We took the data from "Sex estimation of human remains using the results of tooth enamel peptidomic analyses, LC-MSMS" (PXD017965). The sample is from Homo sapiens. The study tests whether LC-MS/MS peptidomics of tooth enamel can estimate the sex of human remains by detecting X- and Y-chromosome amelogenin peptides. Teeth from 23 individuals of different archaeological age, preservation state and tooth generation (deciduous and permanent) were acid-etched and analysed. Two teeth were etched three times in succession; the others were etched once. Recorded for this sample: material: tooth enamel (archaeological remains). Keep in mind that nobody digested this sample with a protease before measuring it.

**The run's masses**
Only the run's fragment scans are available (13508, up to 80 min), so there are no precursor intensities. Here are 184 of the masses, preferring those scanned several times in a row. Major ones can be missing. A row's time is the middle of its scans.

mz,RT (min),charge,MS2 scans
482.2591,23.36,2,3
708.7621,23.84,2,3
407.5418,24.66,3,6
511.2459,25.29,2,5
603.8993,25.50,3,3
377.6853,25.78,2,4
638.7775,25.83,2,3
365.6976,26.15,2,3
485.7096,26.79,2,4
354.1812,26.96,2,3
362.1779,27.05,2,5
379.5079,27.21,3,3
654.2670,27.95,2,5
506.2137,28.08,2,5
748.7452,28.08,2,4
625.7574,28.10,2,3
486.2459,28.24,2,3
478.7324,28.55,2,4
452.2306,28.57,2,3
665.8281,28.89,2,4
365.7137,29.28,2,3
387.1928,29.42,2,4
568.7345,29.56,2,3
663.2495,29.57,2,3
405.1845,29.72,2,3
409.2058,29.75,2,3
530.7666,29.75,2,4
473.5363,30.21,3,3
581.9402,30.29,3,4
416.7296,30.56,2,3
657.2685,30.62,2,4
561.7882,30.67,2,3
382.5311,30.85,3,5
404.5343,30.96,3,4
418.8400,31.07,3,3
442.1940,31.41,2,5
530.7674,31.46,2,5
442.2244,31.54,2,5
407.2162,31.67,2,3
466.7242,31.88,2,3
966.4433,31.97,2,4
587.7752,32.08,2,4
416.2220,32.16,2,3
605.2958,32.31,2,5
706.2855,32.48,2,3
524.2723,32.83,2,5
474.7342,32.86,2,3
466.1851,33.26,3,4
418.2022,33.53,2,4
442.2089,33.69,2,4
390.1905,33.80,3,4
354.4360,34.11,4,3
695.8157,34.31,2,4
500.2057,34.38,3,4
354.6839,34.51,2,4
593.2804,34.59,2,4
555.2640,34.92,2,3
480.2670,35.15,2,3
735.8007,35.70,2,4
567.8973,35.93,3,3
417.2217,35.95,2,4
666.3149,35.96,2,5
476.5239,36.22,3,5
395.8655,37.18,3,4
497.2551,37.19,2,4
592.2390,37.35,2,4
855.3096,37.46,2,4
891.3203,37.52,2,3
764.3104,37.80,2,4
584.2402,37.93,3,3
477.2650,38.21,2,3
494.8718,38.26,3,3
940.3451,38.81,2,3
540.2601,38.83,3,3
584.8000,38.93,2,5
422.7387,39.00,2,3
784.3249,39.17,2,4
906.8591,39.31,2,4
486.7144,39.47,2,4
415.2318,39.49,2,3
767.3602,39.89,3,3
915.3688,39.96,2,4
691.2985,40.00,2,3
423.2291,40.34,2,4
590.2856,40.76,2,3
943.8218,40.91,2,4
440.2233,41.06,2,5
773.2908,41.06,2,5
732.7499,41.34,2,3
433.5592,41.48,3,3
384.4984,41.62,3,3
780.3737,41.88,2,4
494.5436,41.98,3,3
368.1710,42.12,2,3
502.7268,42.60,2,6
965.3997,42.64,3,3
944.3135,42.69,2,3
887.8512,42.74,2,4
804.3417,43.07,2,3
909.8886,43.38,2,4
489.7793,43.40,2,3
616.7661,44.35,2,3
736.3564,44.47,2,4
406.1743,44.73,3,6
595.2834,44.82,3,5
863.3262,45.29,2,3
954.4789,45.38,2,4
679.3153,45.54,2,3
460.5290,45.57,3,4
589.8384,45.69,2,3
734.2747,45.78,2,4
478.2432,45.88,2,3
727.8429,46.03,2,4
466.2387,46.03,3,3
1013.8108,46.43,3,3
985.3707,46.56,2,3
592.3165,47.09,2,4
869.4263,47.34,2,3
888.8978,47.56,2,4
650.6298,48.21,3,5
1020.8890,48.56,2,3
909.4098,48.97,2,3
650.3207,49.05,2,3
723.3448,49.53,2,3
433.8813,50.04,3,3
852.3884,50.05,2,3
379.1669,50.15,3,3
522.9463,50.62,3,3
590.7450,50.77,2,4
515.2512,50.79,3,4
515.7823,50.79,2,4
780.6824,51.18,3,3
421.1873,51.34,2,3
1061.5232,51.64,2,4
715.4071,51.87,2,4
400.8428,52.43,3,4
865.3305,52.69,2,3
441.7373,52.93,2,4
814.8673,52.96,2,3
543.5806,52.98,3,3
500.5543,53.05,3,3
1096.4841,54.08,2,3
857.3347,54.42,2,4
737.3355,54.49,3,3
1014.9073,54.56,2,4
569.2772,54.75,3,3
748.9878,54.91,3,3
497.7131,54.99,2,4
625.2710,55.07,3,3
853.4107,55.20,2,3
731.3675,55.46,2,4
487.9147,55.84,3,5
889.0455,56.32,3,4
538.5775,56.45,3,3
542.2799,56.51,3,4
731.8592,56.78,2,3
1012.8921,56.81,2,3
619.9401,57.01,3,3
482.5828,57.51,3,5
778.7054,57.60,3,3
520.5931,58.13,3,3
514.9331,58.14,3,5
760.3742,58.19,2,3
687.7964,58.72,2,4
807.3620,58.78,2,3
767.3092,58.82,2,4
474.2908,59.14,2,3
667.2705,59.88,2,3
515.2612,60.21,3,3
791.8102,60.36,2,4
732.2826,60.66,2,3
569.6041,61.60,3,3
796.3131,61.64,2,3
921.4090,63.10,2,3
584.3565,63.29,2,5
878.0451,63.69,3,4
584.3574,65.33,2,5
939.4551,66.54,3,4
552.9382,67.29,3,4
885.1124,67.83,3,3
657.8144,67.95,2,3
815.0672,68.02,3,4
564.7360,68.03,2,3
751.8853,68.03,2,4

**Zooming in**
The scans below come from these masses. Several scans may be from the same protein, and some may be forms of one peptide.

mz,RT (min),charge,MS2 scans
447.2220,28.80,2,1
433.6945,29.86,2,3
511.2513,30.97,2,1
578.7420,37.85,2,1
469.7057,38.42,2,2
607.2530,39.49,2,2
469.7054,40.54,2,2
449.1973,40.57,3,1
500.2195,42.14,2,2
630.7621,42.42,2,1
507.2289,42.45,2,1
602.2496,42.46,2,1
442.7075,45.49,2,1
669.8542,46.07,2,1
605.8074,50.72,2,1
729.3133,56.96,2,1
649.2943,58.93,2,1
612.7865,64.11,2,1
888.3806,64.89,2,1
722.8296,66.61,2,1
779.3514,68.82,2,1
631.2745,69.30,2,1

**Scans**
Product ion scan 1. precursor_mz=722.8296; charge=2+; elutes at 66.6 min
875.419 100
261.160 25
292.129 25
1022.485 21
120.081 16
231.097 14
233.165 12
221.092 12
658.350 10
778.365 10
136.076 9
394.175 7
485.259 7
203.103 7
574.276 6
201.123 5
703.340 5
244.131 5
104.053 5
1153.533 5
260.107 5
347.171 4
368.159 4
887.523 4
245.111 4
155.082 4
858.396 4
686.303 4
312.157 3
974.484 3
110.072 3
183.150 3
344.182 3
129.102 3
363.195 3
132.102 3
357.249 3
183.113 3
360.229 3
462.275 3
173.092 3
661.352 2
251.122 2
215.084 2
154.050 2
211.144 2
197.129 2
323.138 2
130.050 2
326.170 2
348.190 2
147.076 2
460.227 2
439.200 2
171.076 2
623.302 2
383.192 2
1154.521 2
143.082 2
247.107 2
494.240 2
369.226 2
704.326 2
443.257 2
Assignments:
imm M: 104.053
imm F: 120.081
imm Y: 136.076
y2-H2O: 155.082
y2: 173.092
b2: 221.092
int. GAM: 260.107
b3: 292.129
y6: 574.276
y8: 778.365
y9-NH3: 858.396
y9: 875.419
y10: 1022.485
y11: 1153.533
Sequences that fit:
  YGAMFPGFGGMRPG (99%)
From: Ameloblastin (AMBN, Q9NP70)

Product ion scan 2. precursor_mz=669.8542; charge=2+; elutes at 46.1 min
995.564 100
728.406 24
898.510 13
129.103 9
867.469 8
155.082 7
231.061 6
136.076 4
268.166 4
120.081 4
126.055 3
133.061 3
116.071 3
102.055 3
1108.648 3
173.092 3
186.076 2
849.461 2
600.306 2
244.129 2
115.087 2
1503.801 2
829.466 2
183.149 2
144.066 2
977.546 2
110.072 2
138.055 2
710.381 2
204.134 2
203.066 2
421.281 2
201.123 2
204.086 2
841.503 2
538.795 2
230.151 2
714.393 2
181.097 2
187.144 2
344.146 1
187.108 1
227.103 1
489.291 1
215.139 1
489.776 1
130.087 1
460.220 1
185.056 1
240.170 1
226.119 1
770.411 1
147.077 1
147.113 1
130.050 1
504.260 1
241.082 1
Assignments:
y1-H2O: 129.103
y1-NH3: 130.087
y1: 147.113
int. PG: 155.082
y2-NH3: 187.108
a2: 203.066
y2: 204.134
b2: 231.061
int. IPG: 268.166
b3: 344.146
y10-NH3^2: 489.776
y7: 728.406
y9: 898.510
y10-H2O: 977.546
y10: 995.564
y11: 1108.648
Sequences that fit:
  DDIPGLPRSPSGK (98%)
From: Ameloblastin (AMBN, Q9NP70)

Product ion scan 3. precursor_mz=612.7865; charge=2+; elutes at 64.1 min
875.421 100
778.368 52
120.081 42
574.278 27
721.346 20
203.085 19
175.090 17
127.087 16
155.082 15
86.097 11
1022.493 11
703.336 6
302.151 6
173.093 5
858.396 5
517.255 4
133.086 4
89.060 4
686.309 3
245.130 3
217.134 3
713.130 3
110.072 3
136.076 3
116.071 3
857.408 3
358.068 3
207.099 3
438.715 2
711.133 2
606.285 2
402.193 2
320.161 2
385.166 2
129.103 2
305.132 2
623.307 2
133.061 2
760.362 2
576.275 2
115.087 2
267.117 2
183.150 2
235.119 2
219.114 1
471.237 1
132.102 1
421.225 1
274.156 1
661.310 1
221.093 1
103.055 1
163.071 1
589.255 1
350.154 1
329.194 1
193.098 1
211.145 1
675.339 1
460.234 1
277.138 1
Compared with scan 1, the neutral mass is about 220.09 Da lighter. Recurring here: scan 1's y2, y6, y8, y9 and y10.
Assignments:
imm F: 120.081
y2-H2O: 155.082
y2: 173.093
a2: 175.090
b2: 203.085
int. FP-CO: 217.134
int. FP: 245.130
int. FPG: 302.151
y3: 329.194
b3: 350.154
int. GGMR: 402.193
y4: 460.234
y5: 517.255
y6: 574.278
y7: 721.346
y8: 778.368
y9-NH3: 858.396
y9: 875.421
y10: 1022.493
Sequences that fit:
  AMFPGFGGMRPG (99%)
From: Ameloblastin (AMBN, Q9NP70)

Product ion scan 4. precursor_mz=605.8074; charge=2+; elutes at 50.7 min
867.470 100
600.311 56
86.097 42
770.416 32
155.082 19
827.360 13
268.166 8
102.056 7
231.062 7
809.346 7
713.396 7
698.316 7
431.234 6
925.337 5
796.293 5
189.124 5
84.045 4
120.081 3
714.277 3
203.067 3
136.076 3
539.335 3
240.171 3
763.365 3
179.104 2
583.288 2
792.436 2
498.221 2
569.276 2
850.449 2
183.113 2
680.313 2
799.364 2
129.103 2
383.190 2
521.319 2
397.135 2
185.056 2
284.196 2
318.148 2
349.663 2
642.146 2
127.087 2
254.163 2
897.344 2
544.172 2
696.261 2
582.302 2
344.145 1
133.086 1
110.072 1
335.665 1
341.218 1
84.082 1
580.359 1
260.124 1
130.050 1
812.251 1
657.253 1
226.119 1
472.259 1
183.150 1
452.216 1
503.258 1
Against scan 2, the neutral mass is about 128.09 Da lighter. The peaks in common include scan 2's b2 and b3. Shifted by that mass: scan 2's y7 to 600.311 (y6 here), y9 to 770.416 (y8 here), y10 to 867.470 (y9 here).
Assignments:
imm L/I: 86.097
int. PG-CO: 127.087
int. PG: 155.082
a2: 203.067
b2: 231.062
int. PR: 254.163
y3: 260.124
int. IPG: 268.166
b3: 344.145
int. DIPG: 383.190
b5: 498.221
y5: 503.258
int. PGLPR: 521.319
y6-H2O: 582.302
y6-NH3: 583.288
y6: 600.311
y7: 713.396
y8: 770.416
y9-NH3: 850.449
y9: 867.470
Sequences that fit:
  DDIPGLPRSPSG (99%)
From: Ameloblastin (AMBN, Q9NP70)

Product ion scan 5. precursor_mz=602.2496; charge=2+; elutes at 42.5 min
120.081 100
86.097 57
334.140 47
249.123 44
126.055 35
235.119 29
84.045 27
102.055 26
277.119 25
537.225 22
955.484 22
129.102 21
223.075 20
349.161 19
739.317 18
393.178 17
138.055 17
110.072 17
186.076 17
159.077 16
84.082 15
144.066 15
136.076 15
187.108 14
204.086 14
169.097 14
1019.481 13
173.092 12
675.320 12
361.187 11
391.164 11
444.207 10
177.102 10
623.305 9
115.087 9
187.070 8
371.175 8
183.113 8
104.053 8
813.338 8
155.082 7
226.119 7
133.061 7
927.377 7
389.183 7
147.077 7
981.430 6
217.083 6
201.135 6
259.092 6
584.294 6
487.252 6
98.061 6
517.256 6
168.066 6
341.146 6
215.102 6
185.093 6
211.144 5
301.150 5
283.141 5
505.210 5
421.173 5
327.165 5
Assignments:
imm E-H2O: 84.045
imm E: 102.055
imm M: 104.053
imm H: 110.072
imm F: 120.081
y2-CH4SO: 159.077
y2: 223.075
a2: 249.123
b2: 277.119
int. NPA: 283.141
y4-CH4SO: 327.165
b3: 334.140
b6-H2O^2: 341.146
int. PHN: 349.161
y4: 391.164
y5: 505.210
int. PHNPA: 517.256
y7-CH4SO: 675.320
y7: 739.317
b7: 813.338
y9: 927.377
b9: 981.430
Sequences that fit:
  FEGMPHNPAM(ox)G (90%)
From: Ameloblastin (AMBN, Q9NP70)

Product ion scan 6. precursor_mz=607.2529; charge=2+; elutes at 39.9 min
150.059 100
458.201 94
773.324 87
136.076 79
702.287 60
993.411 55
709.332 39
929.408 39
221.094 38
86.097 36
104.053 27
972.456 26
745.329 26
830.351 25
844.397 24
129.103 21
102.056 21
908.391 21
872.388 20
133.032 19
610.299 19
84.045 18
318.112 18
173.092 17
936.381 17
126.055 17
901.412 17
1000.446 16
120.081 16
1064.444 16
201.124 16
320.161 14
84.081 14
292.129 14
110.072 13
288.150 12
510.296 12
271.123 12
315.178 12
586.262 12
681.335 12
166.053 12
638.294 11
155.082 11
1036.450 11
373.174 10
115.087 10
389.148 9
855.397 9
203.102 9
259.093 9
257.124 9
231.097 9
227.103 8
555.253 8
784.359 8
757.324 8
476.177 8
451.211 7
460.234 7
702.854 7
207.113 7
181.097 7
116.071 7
Assignments:
imm E-H2O: 84.045
imm E: 102.056
imm M: 104.053
imm Y: 136.076
y1: 150.059
y2: 221.094
int. AYG: 292.129
a3: 315.178
b4: 458.201
b5: 555.253
b6: 702.287
a7: 745.329
b7: 773.324
b8-CH4SO: 872.388
a8: 908.391
b9-CH4SO: 929.408
b8: 936.381
b9: 993.411
b10-CH4SO: 1000.446
a10: 1036.450
b10: 1064.444
Sequences that fit:
  GREDPM(ox)AYGAM (99%)
From: Ameloblastin (AMBN, Q9NP70)

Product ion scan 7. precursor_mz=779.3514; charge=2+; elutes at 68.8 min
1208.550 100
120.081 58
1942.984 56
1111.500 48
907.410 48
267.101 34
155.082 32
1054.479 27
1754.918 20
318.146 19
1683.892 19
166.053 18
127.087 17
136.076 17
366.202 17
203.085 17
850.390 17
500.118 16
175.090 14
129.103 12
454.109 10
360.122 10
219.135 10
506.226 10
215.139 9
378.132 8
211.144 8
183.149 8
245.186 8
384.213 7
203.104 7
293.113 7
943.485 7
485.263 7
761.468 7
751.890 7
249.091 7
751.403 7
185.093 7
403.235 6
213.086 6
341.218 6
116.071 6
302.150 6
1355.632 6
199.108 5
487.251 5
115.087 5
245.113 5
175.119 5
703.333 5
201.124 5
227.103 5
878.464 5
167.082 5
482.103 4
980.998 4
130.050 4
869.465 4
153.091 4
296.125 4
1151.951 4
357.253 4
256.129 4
Relative to scan 3, the neutral mass is about 333.13 Da heavier. The peaks in common include scan 3's b2. Moved by the same mass: scan 3's y2 to 506.226 (y5 here), y5 to 850.390 (y8 here), y6 to 907.410 (y9 here), y7 to 1054.479 (y10 here), y8 to 1111.500 (y11 here).
Assignments:
imm F: 120.081
a2: 175.090
b2: 203.085
int. FPG: 302.150
y5: 506.226
y8: 850.390
y9: 907.410
y10: 1054.479
y11: 1111.500
y12: 1208.550
y13: 1355.632
Sequences that fit:
  AMFPGFGGMRPGFEG (99%)
From: Ameloblastin (AMBN, Q9NP70)

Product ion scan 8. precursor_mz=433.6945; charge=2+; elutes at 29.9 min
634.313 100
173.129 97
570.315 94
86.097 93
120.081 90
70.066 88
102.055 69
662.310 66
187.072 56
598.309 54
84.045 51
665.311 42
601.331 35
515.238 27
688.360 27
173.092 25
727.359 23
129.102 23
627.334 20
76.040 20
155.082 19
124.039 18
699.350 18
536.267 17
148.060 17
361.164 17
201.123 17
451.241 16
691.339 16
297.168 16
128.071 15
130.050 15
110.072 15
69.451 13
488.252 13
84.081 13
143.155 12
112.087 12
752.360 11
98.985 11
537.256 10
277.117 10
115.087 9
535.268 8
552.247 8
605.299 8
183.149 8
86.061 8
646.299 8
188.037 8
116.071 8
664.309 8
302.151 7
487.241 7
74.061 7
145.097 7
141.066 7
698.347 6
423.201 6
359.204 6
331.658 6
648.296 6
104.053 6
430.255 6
Assignments:
imm P: 70.066
y1: 76.040
imm E-H2O: 84.045
imm E: 102.055
imm M: 104.053
imm R-NH3: 112.087
imm F: 120.081
b2-CH4SO: 141.066
y2-H2O: 187.072
b3-CH4SO: 297.168
int. PGF: 302.151
b6^2: 331.658
b3: 361.164
b5-CH4SO: 451.241
a5: 487.241
b5: 515.238
b6-CH4SO: 598.309
a6: 634.313
b6: 662.310
Sequences that fit:
  GM(ox)RPGFEG (95%)
From: Ameloblastin (AMBN, Q9NP70)

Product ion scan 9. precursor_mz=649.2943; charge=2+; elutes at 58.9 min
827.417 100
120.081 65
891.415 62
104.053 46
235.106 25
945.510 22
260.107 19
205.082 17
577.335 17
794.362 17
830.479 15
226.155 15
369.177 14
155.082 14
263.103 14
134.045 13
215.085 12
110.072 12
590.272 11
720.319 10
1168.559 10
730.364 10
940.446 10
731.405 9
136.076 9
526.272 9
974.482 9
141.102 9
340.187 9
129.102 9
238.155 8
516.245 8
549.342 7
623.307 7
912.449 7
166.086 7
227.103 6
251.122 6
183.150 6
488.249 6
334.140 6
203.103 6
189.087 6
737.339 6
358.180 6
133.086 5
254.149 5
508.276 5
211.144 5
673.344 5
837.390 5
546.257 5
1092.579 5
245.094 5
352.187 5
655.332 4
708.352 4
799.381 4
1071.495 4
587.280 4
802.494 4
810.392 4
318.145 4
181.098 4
Assignments:
imm M: 104.053
imm F: 120.081
y2-H2O: 155.082
b3: 260.107
y7^2: 369.177
y6-CH4SO: 526.272
y6: 590.272
y7-CH4SO: 673.344
y7-NH3: 720.319
y8-CH4SO: 730.364
y7: 737.339
y8: 794.362
y9-CH4SO: 827.417
y9: 891.415
y10-CH4SO: 974.482
Sequences that fit:
  GAMFPGFGGM(ox)RPG (90%)
From: Ameloblastin (AMBN, Q9NP70)

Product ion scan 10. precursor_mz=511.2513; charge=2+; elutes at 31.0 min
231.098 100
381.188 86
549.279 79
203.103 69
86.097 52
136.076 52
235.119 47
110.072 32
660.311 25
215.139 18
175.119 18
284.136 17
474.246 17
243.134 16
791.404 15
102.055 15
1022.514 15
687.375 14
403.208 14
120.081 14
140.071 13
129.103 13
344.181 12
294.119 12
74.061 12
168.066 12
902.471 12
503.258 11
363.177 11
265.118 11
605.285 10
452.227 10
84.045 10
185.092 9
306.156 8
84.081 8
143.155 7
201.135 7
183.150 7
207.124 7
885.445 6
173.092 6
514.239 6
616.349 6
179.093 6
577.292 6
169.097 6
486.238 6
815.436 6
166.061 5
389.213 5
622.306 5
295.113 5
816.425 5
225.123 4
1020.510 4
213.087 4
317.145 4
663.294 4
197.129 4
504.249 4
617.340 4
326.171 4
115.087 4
Assignments:
a1: 74.061
imm E-H2O: 84.045
imm L/I: 86.097
imm E: 102.055
imm H: 110.072
int. PA: 169.097
a2: 203.103
int. PH-CO: 207.124
b2-H2O: 213.087
int. EL-CO: 215.139
int. EL-H2O: 225.123
b2: 231.098
int. PH: 235.119
int. EL: 243.134
y3: 284.136
int. APH: 306.156
b3-H2O: 326.171
b3: 344.181
y4-H2O: 363.177
y4: 381.188
int. PAPH: 403.208
y5: 452.227
int. PAPHA: 474.246
y6: 549.279
y7-H2O: 660.311
y8: 791.404
Sequences that fit:
  TELEPAPHAG (99%)
From: Ameloblastin (AMBN, Q9NP70)

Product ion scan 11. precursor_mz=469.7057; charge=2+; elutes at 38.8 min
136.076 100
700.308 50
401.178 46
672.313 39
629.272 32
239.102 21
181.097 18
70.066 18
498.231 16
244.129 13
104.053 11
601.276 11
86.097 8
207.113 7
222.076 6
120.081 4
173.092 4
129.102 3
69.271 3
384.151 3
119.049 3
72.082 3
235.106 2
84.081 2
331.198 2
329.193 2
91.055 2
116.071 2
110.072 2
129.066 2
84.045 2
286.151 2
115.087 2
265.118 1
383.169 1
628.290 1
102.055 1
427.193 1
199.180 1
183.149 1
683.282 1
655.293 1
Assignments:
imm P: 70.066
imm E-H2O: 84.045
imm E: 102.055
imm M: 104.053
imm Y: 136.076
int. AY-CO: 207.113
int. AY: 235.106
y2: 239.102
b2: 286.151
b3-H2O: 383.169
b3-NH3: 384.151
b3: 401.178
b4: 498.231
a5: 601.276
b5: 629.272
a6: 672.313
b6-NH3: 683.282
b6: 700.308
Sequences that fit:
  REDPMAYG (98%)
From: Ameloblastin (AMBN, Q9NP70)

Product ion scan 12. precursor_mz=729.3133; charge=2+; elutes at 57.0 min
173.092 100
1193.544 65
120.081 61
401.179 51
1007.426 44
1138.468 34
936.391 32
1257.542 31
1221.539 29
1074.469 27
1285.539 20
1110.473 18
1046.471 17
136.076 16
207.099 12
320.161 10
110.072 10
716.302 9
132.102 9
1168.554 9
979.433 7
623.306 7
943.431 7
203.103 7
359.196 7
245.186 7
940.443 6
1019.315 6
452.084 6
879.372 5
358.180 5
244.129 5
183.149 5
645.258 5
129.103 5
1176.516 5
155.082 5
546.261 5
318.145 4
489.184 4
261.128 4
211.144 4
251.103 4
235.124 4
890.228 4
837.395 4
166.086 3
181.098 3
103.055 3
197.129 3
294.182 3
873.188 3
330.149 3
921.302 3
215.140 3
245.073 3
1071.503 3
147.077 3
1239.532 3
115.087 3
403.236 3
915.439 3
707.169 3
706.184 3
Assignments:
imm F: 120.081
imm Y: 136.076
y2-H2O: 155.082
y2: 173.092
y3: 320.161
b3: 401.179
b6: 716.302
b7: 879.372
b8: 936.391
b9-CH4SO: 943.431
a9: 979.433
b9: 1007.426
b10-CH4SO: 1074.469
a10: 1110.473
b10: 1138.468
b11-CH4SO: 1221.539
a11: 1257.542
b11: 1285.539
Sequences that fit:
  REDPM(ox)AYGAMFPG (99%)
From: Ameloblastin (AMBN, Q9NP70)

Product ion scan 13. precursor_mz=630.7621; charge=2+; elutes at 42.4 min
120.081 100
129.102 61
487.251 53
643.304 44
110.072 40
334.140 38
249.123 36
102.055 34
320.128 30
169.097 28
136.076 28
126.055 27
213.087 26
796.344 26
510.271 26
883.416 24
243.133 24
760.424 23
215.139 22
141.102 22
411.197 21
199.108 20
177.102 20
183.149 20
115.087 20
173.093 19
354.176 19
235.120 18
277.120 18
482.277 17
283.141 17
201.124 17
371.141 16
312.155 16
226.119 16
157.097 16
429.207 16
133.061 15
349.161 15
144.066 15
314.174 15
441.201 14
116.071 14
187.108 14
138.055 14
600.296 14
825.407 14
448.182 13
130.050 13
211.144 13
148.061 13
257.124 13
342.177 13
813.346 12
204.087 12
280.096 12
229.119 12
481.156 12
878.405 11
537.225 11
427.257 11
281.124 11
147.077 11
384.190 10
Compared with scan 5, the neutral mass is about 57.03 Da heavier. The peaks in common include scan 5's b2, b3 and b7. Moved by the same mass: that scan's y2 to 280.096 (y3 here), y4 to 448.182 (y5 here), y7 to 796.344 (y8 here).
Assignments:
imm E: 102.055
imm H: 110.072
imm F: 120.081
y2: 133.061
a2: 249.123
b2: 277.120
y3: 280.096
int. NPA: 283.141
b3: 334.140
int. PHN: 349.161
y5-CH4SO: 384.190
y5: 448.182
y8: 796.344
b7: 813.346
Sequences that fit:
  FEGMPHNPAM(ox)GG (98%)
From: Ameloblastin (AMBN, Q9NP70)

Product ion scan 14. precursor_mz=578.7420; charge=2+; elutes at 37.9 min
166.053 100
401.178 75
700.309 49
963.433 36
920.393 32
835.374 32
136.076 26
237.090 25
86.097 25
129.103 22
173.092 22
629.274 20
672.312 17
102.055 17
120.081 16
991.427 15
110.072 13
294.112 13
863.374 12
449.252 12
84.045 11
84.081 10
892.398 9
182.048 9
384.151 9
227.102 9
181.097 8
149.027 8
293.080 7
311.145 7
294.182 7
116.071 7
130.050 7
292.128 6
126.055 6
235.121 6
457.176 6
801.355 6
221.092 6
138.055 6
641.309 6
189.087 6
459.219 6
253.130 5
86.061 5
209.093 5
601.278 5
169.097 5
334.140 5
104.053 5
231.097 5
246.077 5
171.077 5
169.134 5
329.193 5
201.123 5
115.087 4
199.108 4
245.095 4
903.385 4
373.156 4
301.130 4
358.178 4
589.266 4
Compared with scan 11, the neutral mass is about 218.07 Da heavier. The peaks in common include that scan's b3, b5 and b6. Moved by the same mass: that scan's y2 to 457.176 (y4 here).
Assignments:
imm E-H2O: 84.045
imm E: 102.055
imm M: 104.053
imm Y: 136.076
y1: 166.053
y2-CH4SO: 173.092
int. YG: 221.092
y2: 237.090
int. AYG: 292.128
y3: 294.112
b3-NH3: 384.151
b3: 401.178
y4: 457.176
a5: 601.278
b5: 629.274
a6: 672.312
b6: 700.309
a7: 835.374
b7: 863.374
a8: 892.398
b8: 920.393
a9: 963.433
b9: 991.427
Sequences that fit:
  REDPMAYGAM(ox) (99%)
From: Ameloblastin (AMBN, Q9NP70)

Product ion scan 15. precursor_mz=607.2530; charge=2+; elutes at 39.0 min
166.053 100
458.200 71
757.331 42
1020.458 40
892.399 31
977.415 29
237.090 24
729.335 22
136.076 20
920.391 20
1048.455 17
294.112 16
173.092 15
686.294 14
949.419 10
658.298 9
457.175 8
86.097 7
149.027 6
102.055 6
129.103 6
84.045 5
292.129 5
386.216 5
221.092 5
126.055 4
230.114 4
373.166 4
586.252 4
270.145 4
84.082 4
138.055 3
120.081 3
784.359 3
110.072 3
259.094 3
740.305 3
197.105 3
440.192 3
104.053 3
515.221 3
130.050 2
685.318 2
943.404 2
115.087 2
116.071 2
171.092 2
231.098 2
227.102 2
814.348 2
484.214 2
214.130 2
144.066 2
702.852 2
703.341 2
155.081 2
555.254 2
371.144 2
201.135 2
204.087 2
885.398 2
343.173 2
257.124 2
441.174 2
Against scan 14, this peptide measures about 57.02 Da heavier. The peaks in common include scan 14's y1, y2, y3 and y4. Moved by the same mass: scan 14's b3 to 458.200 (b4 here), b5 to 686.294 (b6 here), b6 to 757.331 (b7 here), b7 to 920.391 (b8 here), b8 to 977.415 (b9 here).
Assignments:
imm E-H2O: 84.045
imm E: 102.055
imm M: 104.053
imm Y: 136.076
y1: 166.053
y2-CH4SO: 173.092
b2-NH3: 197.105
b2: 214.130
int. YG: 221.092
y3-CH4SO: 230.114
y2: 237.090
int. AYG: 292.129
y3: 294.112
b3: 343.173
b4-H2O: 440.192
b4-NH3: 441.174
y4: 457.175
b4: 458.200
b5: 555.254
a6: 658.298
b6: 686.294
a7: 729.335
b7-NH3: 740.305
b7: 757.331
a8: 892.399
b8: 920.391
a9: 949.419
b9: 977.415
a10: 1020.458
b10: 1048.455
Sequences that fit:
  GREDPMAYGAM(ox) (99%)
From: Ameloblastin (AMBN, Q9NP70)

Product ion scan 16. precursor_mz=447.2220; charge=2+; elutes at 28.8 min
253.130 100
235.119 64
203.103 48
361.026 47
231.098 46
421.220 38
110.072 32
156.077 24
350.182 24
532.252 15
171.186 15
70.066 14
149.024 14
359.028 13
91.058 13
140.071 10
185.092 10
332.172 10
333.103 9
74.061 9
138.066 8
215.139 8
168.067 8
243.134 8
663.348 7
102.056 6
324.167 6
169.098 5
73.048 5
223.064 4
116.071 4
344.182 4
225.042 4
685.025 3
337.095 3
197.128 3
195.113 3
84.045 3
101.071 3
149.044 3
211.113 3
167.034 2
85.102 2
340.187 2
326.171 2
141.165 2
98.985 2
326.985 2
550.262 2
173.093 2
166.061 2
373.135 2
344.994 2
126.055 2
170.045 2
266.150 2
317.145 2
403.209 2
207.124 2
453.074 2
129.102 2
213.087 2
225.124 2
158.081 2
Relative to scan 10, the neutral mass is about 128.06 Da lighter. The peaks in common include that scan's b2 and b3. Moved by the same mass: that scan's y3 to 156.077 (y1 here), y4 to 253.130 (y2 here), y5 to 324.167 (y3 here), y6 to 421.220 (y4 here), y8 to 663.348 (y6 here).
Assignments:
imm P: 70.066
a1: 74.061
imm E-H2O: 84.045
imm E: 102.056
imm H: 110.072
y1-H2O: 138.066
y1: 156.077
int. PA: 169.098
a2: 203.103
y4^2: 211.113
b2-H2O: 213.087
int. EL-CO: 215.139
int. EL-H2O: 225.124
b2: 231.098
y2-H2O: 235.119
int. EL: 243.134
y2: 253.130
int. PAP: 266.150
y3: 324.167
b3-H2O: 326.171
int. LEP: 340.187
b3: 344.182
y4-H2O: 403.209
y4: 421.220
y5-H2O: 532.252
y5: 550.262
y6: 663.348
Sequences that fit:
  TELEPAPH (99%)
From: Ameloblastin (AMBN, Q9NP70)

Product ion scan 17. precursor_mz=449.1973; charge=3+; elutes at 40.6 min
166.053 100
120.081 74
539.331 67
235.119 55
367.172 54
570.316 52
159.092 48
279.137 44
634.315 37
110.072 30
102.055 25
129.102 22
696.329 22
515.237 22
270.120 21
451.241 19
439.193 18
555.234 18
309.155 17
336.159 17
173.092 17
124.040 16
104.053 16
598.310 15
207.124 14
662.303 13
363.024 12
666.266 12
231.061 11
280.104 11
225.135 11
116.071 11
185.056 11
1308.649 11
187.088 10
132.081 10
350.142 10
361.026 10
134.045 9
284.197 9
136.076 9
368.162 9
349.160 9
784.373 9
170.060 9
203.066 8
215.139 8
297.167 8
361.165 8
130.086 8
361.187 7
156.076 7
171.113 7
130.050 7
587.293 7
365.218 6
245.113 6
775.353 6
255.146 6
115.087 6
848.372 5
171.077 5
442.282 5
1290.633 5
Against scan 8, this peptide measures about 479.20 Da heavier. The peaks in common include scan 8's b3, b5 and b6. Moved by the same mass: scan 8's y1 to 555.234 (y5 here).
Assignments:
imm E: 102.055
imm M: 104.053
imm H: 110.072
imm F: 120.081
y2: 270.120
b3-CH4SO: 297.167
y3-H2O: 349.160
y3-NH3: 350.142
b3: 361.165
y3: 367.172
b5-CH4SO: 451.241
b5: 515.237
y5: 555.234
b6-CH4SO: 598.310
a6: 634.315
b6: 662.303
y6-H2O: 666.266
b8-CH4SO: 784.373
b8: 848.372
Sequences that fit:
  GM(ox)RPGFEGMPHN (99%)
From: Ameloblastin (AMBN, Q9NP70)

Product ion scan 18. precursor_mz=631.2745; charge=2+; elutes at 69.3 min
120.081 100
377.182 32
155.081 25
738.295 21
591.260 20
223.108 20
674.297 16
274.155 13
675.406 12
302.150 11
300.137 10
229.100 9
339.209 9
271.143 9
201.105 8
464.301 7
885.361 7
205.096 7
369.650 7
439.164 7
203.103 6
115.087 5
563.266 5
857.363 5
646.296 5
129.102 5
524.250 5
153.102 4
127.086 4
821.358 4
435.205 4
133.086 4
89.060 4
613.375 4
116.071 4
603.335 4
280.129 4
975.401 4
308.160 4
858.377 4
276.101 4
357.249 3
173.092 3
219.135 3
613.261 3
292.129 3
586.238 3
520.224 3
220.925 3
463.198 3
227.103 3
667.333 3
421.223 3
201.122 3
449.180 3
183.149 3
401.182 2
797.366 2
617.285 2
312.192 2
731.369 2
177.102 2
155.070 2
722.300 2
Assignments:
imm F: 120.081
int. PG-CO: 127.086
int. PG: 155.081
a2: 201.105
y2-H2O: 205.096
y2: 223.108
b2: 229.100
int. GAM(ox): 276.101
y3: 280.129
int. AYG: 292.129
b3: 300.137
int. FPG: 302.150
y4: 377.182
a4: 435.205
int. YGAM(ox): 439.164
b4: 463.198
b5: 520.224
y5: 524.250
a6: 563.266
b6: 591.260
b7-CH4SO: 674.297
b7: 738.295
a8: 857.363
b8: 885.361
Sequences that fit:
  PMAYGAM(ox)FPGFG (99%)
From: Ameloblastin (AMBN, Q9NP70)

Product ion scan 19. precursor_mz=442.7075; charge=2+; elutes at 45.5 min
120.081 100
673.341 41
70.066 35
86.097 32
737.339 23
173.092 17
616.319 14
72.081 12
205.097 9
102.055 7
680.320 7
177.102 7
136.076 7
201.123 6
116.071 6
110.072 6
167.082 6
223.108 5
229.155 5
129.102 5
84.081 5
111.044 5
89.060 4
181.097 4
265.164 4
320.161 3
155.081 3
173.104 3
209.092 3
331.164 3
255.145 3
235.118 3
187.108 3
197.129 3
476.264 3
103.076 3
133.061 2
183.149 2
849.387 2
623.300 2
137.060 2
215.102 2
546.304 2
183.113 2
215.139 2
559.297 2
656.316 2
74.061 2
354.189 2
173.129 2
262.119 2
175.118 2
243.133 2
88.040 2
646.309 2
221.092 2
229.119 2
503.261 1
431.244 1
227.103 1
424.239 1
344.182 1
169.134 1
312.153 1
Assignments:
imm P: 70.066
imm F: 120.081
int. PG: 155.081
a2: 177.102
b2: 205.097
y2: 223.108
b3: 262.119
y5^2: 312.153
y3: 320.161
y4: 476.264
y5-CH4SO: 559.297
y6-CH4SO: 616.319
y5: 623.300
y7-CH4SO: 673.341
y6: 680.320
y7: 737.339
Sequences that fit:
  FGGM(ox)RPGF (99%)
From: Ameloblastin (AMBN, Q9NP70)

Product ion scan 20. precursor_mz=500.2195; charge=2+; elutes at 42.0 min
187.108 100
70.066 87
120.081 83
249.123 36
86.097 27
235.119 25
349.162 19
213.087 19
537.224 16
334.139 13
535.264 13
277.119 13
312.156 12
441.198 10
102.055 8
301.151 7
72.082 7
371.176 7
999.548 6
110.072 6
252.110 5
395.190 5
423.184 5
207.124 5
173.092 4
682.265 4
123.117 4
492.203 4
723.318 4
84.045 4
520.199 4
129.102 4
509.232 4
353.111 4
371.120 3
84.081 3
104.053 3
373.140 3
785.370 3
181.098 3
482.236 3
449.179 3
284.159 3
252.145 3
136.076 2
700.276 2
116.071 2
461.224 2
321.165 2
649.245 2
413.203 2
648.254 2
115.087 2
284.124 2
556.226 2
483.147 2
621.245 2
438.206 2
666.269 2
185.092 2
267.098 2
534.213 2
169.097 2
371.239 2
Relative to scan 5, the neutral mass is about 204.06 Da lighter. Shared peaks include scan 5's b2 and b3. Moved by the same mass: scan 5's y4 to 187.108 (y2 here), y5 to 301.151 (y3 here), y7 to 535.264 (y5 here), y9 to 723.318 (y7 here).
Assignments:
imm P: 70.066
imm E-H2O: 84.045
imm E: 102.055
imm M: 104.053
imm H: 110.072
imm F: 120.081
y2-H2O: 169.097
y2: 187.108
int. PH-CO: 207.124
int. PH: 235.119
a2: 249.123
int. HN: 252.110
b2: 277.119
y3-NH3: 284.124
y3: 301.151
b3: 334.139
int. PHN: 349.162
int. GMPH: 423.184
y4: 438.206
y5: 535.264
y7: 723.318
Sequences that fit:
  FEGMPHNPA (99%)
From: Ameloblastin (AMBN, Q9NP70)

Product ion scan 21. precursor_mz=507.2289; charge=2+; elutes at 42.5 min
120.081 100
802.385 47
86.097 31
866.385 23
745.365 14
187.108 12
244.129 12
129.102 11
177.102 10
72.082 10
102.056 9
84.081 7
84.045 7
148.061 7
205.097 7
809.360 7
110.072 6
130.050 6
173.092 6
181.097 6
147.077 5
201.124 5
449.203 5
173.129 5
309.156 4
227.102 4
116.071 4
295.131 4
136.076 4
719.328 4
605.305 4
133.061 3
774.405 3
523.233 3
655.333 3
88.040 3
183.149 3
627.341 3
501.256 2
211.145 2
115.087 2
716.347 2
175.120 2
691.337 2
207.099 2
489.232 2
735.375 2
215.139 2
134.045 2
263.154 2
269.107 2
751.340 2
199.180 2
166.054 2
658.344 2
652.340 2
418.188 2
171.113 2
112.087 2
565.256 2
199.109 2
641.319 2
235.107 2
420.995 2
Against scan 19, the neutral mass is about 129.04 Da heavier. The peaks in common include scan 19's b2. Moved by the same mass: scan 19's y3 to 449.203 (y4 here), y4 to 605.305 (y5 here), y6 to 809.360 (y7 here).
Assignments:
imm E-H2O: 84.045
imm E: 102.056
imm R-NH3: 112.087
imm F: 120.081
y1-H2O: 130.050
y1: 148.061
a2: 177.102
b2: 205.097
y2: 295.131
int. GGM(ox)R: 418.188
y4: 449.203
b5-CH4SO: 501.256
b5: 565.256
y5: 605.305
b7-CH4SO: 655.333
a7: 691.337
b7: 719.328
y7-CH4SO: 745.365
y8-CH4SO: 802.385
y7: 809.360
Sequences that fit:
  FGGM(ox)RPGFE (99%)
From: Ameloblastin (AMBN, Q9NP70)

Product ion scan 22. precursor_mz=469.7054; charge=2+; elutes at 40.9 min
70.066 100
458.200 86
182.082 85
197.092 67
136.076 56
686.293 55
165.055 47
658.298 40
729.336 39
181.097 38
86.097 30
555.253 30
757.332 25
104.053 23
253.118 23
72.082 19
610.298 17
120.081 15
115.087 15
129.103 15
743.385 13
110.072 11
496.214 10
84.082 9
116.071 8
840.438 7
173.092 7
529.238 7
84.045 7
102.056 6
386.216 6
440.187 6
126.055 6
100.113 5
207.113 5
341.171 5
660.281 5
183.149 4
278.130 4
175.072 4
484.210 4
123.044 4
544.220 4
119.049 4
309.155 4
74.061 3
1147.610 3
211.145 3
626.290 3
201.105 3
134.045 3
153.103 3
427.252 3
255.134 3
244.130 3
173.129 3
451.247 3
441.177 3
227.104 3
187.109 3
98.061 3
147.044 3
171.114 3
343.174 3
Against scan 15, this peptide measures about 275.10 Da lighter. Shared peaks include scan 15's b3, b4, b5, b6 and b7. Moved by the same mass: that scan's y4 to 182.082 (y1 here).
Assignments:
imm P: 70.066
imm E-H2O: 84.045
imm E: 102.056
imm M: 104.053
imm Y: 136.076
y1: 182.082
y2: 253.118
b5^2: 278.130
b3: 343.174
b4-H2O: 440.187
b4-NH3: 441.177
b4: 458.200
b5: 555.253
a6: 658.298
b6: 686.293
a7: 729.336
b7: 757.332
Sequences that fit:
  GREDPMAY (98%)
From: Ameloblastin (AMBN, Q9NP70)

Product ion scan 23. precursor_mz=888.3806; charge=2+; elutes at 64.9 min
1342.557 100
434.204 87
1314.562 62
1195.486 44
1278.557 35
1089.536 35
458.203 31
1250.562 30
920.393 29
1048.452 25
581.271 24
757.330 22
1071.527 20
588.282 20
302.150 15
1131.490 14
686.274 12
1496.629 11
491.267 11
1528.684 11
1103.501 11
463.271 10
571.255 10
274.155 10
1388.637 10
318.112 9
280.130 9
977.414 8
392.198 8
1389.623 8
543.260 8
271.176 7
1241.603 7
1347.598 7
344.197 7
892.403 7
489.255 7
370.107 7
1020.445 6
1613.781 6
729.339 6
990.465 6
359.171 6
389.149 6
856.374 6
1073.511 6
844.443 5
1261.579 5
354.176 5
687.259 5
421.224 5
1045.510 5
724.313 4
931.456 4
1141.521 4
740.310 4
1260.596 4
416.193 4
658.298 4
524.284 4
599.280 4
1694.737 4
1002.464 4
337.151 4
Relative to scan 15, the neutral mass is about 562.26 Da heavier. The peaks in common include scan 15's b4, b7, b8, b9 and b10. Moved by the same mass: that scan's y3 to 856.374 (y9 here).
Assignments:
y3: 280.130
int. FPG: 302.150
y4: 337.151
int. PGFG: 359.171
y5: 434.204
b4: 458.203
y6: 581.271
a7: 729.339
b7-NH3: 740.310
b7: 757.330
y9: 856.374
a8: 892.403
b8: 920.393
b9: 977.414
b10: 1048.452
b11-CH4SO: 1131.490
b11: 1195.486
b12-CH4SO: 1278.557
a12: 1314.562
b12: 1342.557
b14: 1496.629
Sequences that fit:
  GREDPMAYGAM(ox)FPGFGG (99%)
From: Ameloblastin (AMBN, Q9NP70)

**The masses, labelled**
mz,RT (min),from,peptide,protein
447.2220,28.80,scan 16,TELEPAPH,AMBN
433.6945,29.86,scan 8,GM(ox)RPGFEG,AMBN
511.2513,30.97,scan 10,TELEPAPHAG,AMBN
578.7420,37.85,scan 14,REDPMAYGAM(ox),AMBN
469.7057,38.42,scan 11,REDPMAYG,AMBN
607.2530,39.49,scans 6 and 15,GREDPMAYGAM(ox),AMBN
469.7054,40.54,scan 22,GREDPMAY,AMBN
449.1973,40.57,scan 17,GM(ox)RPGFEGMPHN,AMBN
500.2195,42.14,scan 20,FEGMPHNPA,AMBN
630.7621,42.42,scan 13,FEGMPHNPAM(ox)GG,AMBN
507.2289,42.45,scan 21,FGGM(ox)RPGFE,AMBN
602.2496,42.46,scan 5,FEGMPHNPAM(ox)G,AMBN
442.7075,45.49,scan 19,FGGM(ox)RPGF,AMBN
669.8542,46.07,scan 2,DDIPGLPRSPSGK,AMBN
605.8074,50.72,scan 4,DDIPGLPRSPSG,AMBN
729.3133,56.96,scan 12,REDPM(ox)AYGAMFPG,AMBN
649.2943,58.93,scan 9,GAMFPGFGGM(ox)RPG,AMBN
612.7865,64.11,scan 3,AMFPGFGGMRPG,AMBN
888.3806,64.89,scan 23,GREDPMAYGAM(ox)FPGFGG,AMBN
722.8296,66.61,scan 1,YGAMFPGFGGMRPG,AMBN
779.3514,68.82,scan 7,AMFPGFGGMRPGFEG,AMBN
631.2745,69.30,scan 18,PMAYGAM(ox)FPGFG,AMBN

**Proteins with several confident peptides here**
- Scans 1, 2, 3, 4, 5, 6, 7, 8, 9, 10, 11, 12, 13, 14, 15, 16, 17, 18, 19, 20, 21, 22 and 23: 22 peptides of Ameloblastin (AMBN, Q9NP70). These scans cover residues 268-300, 343-352 and 359-371 of its 447 residues.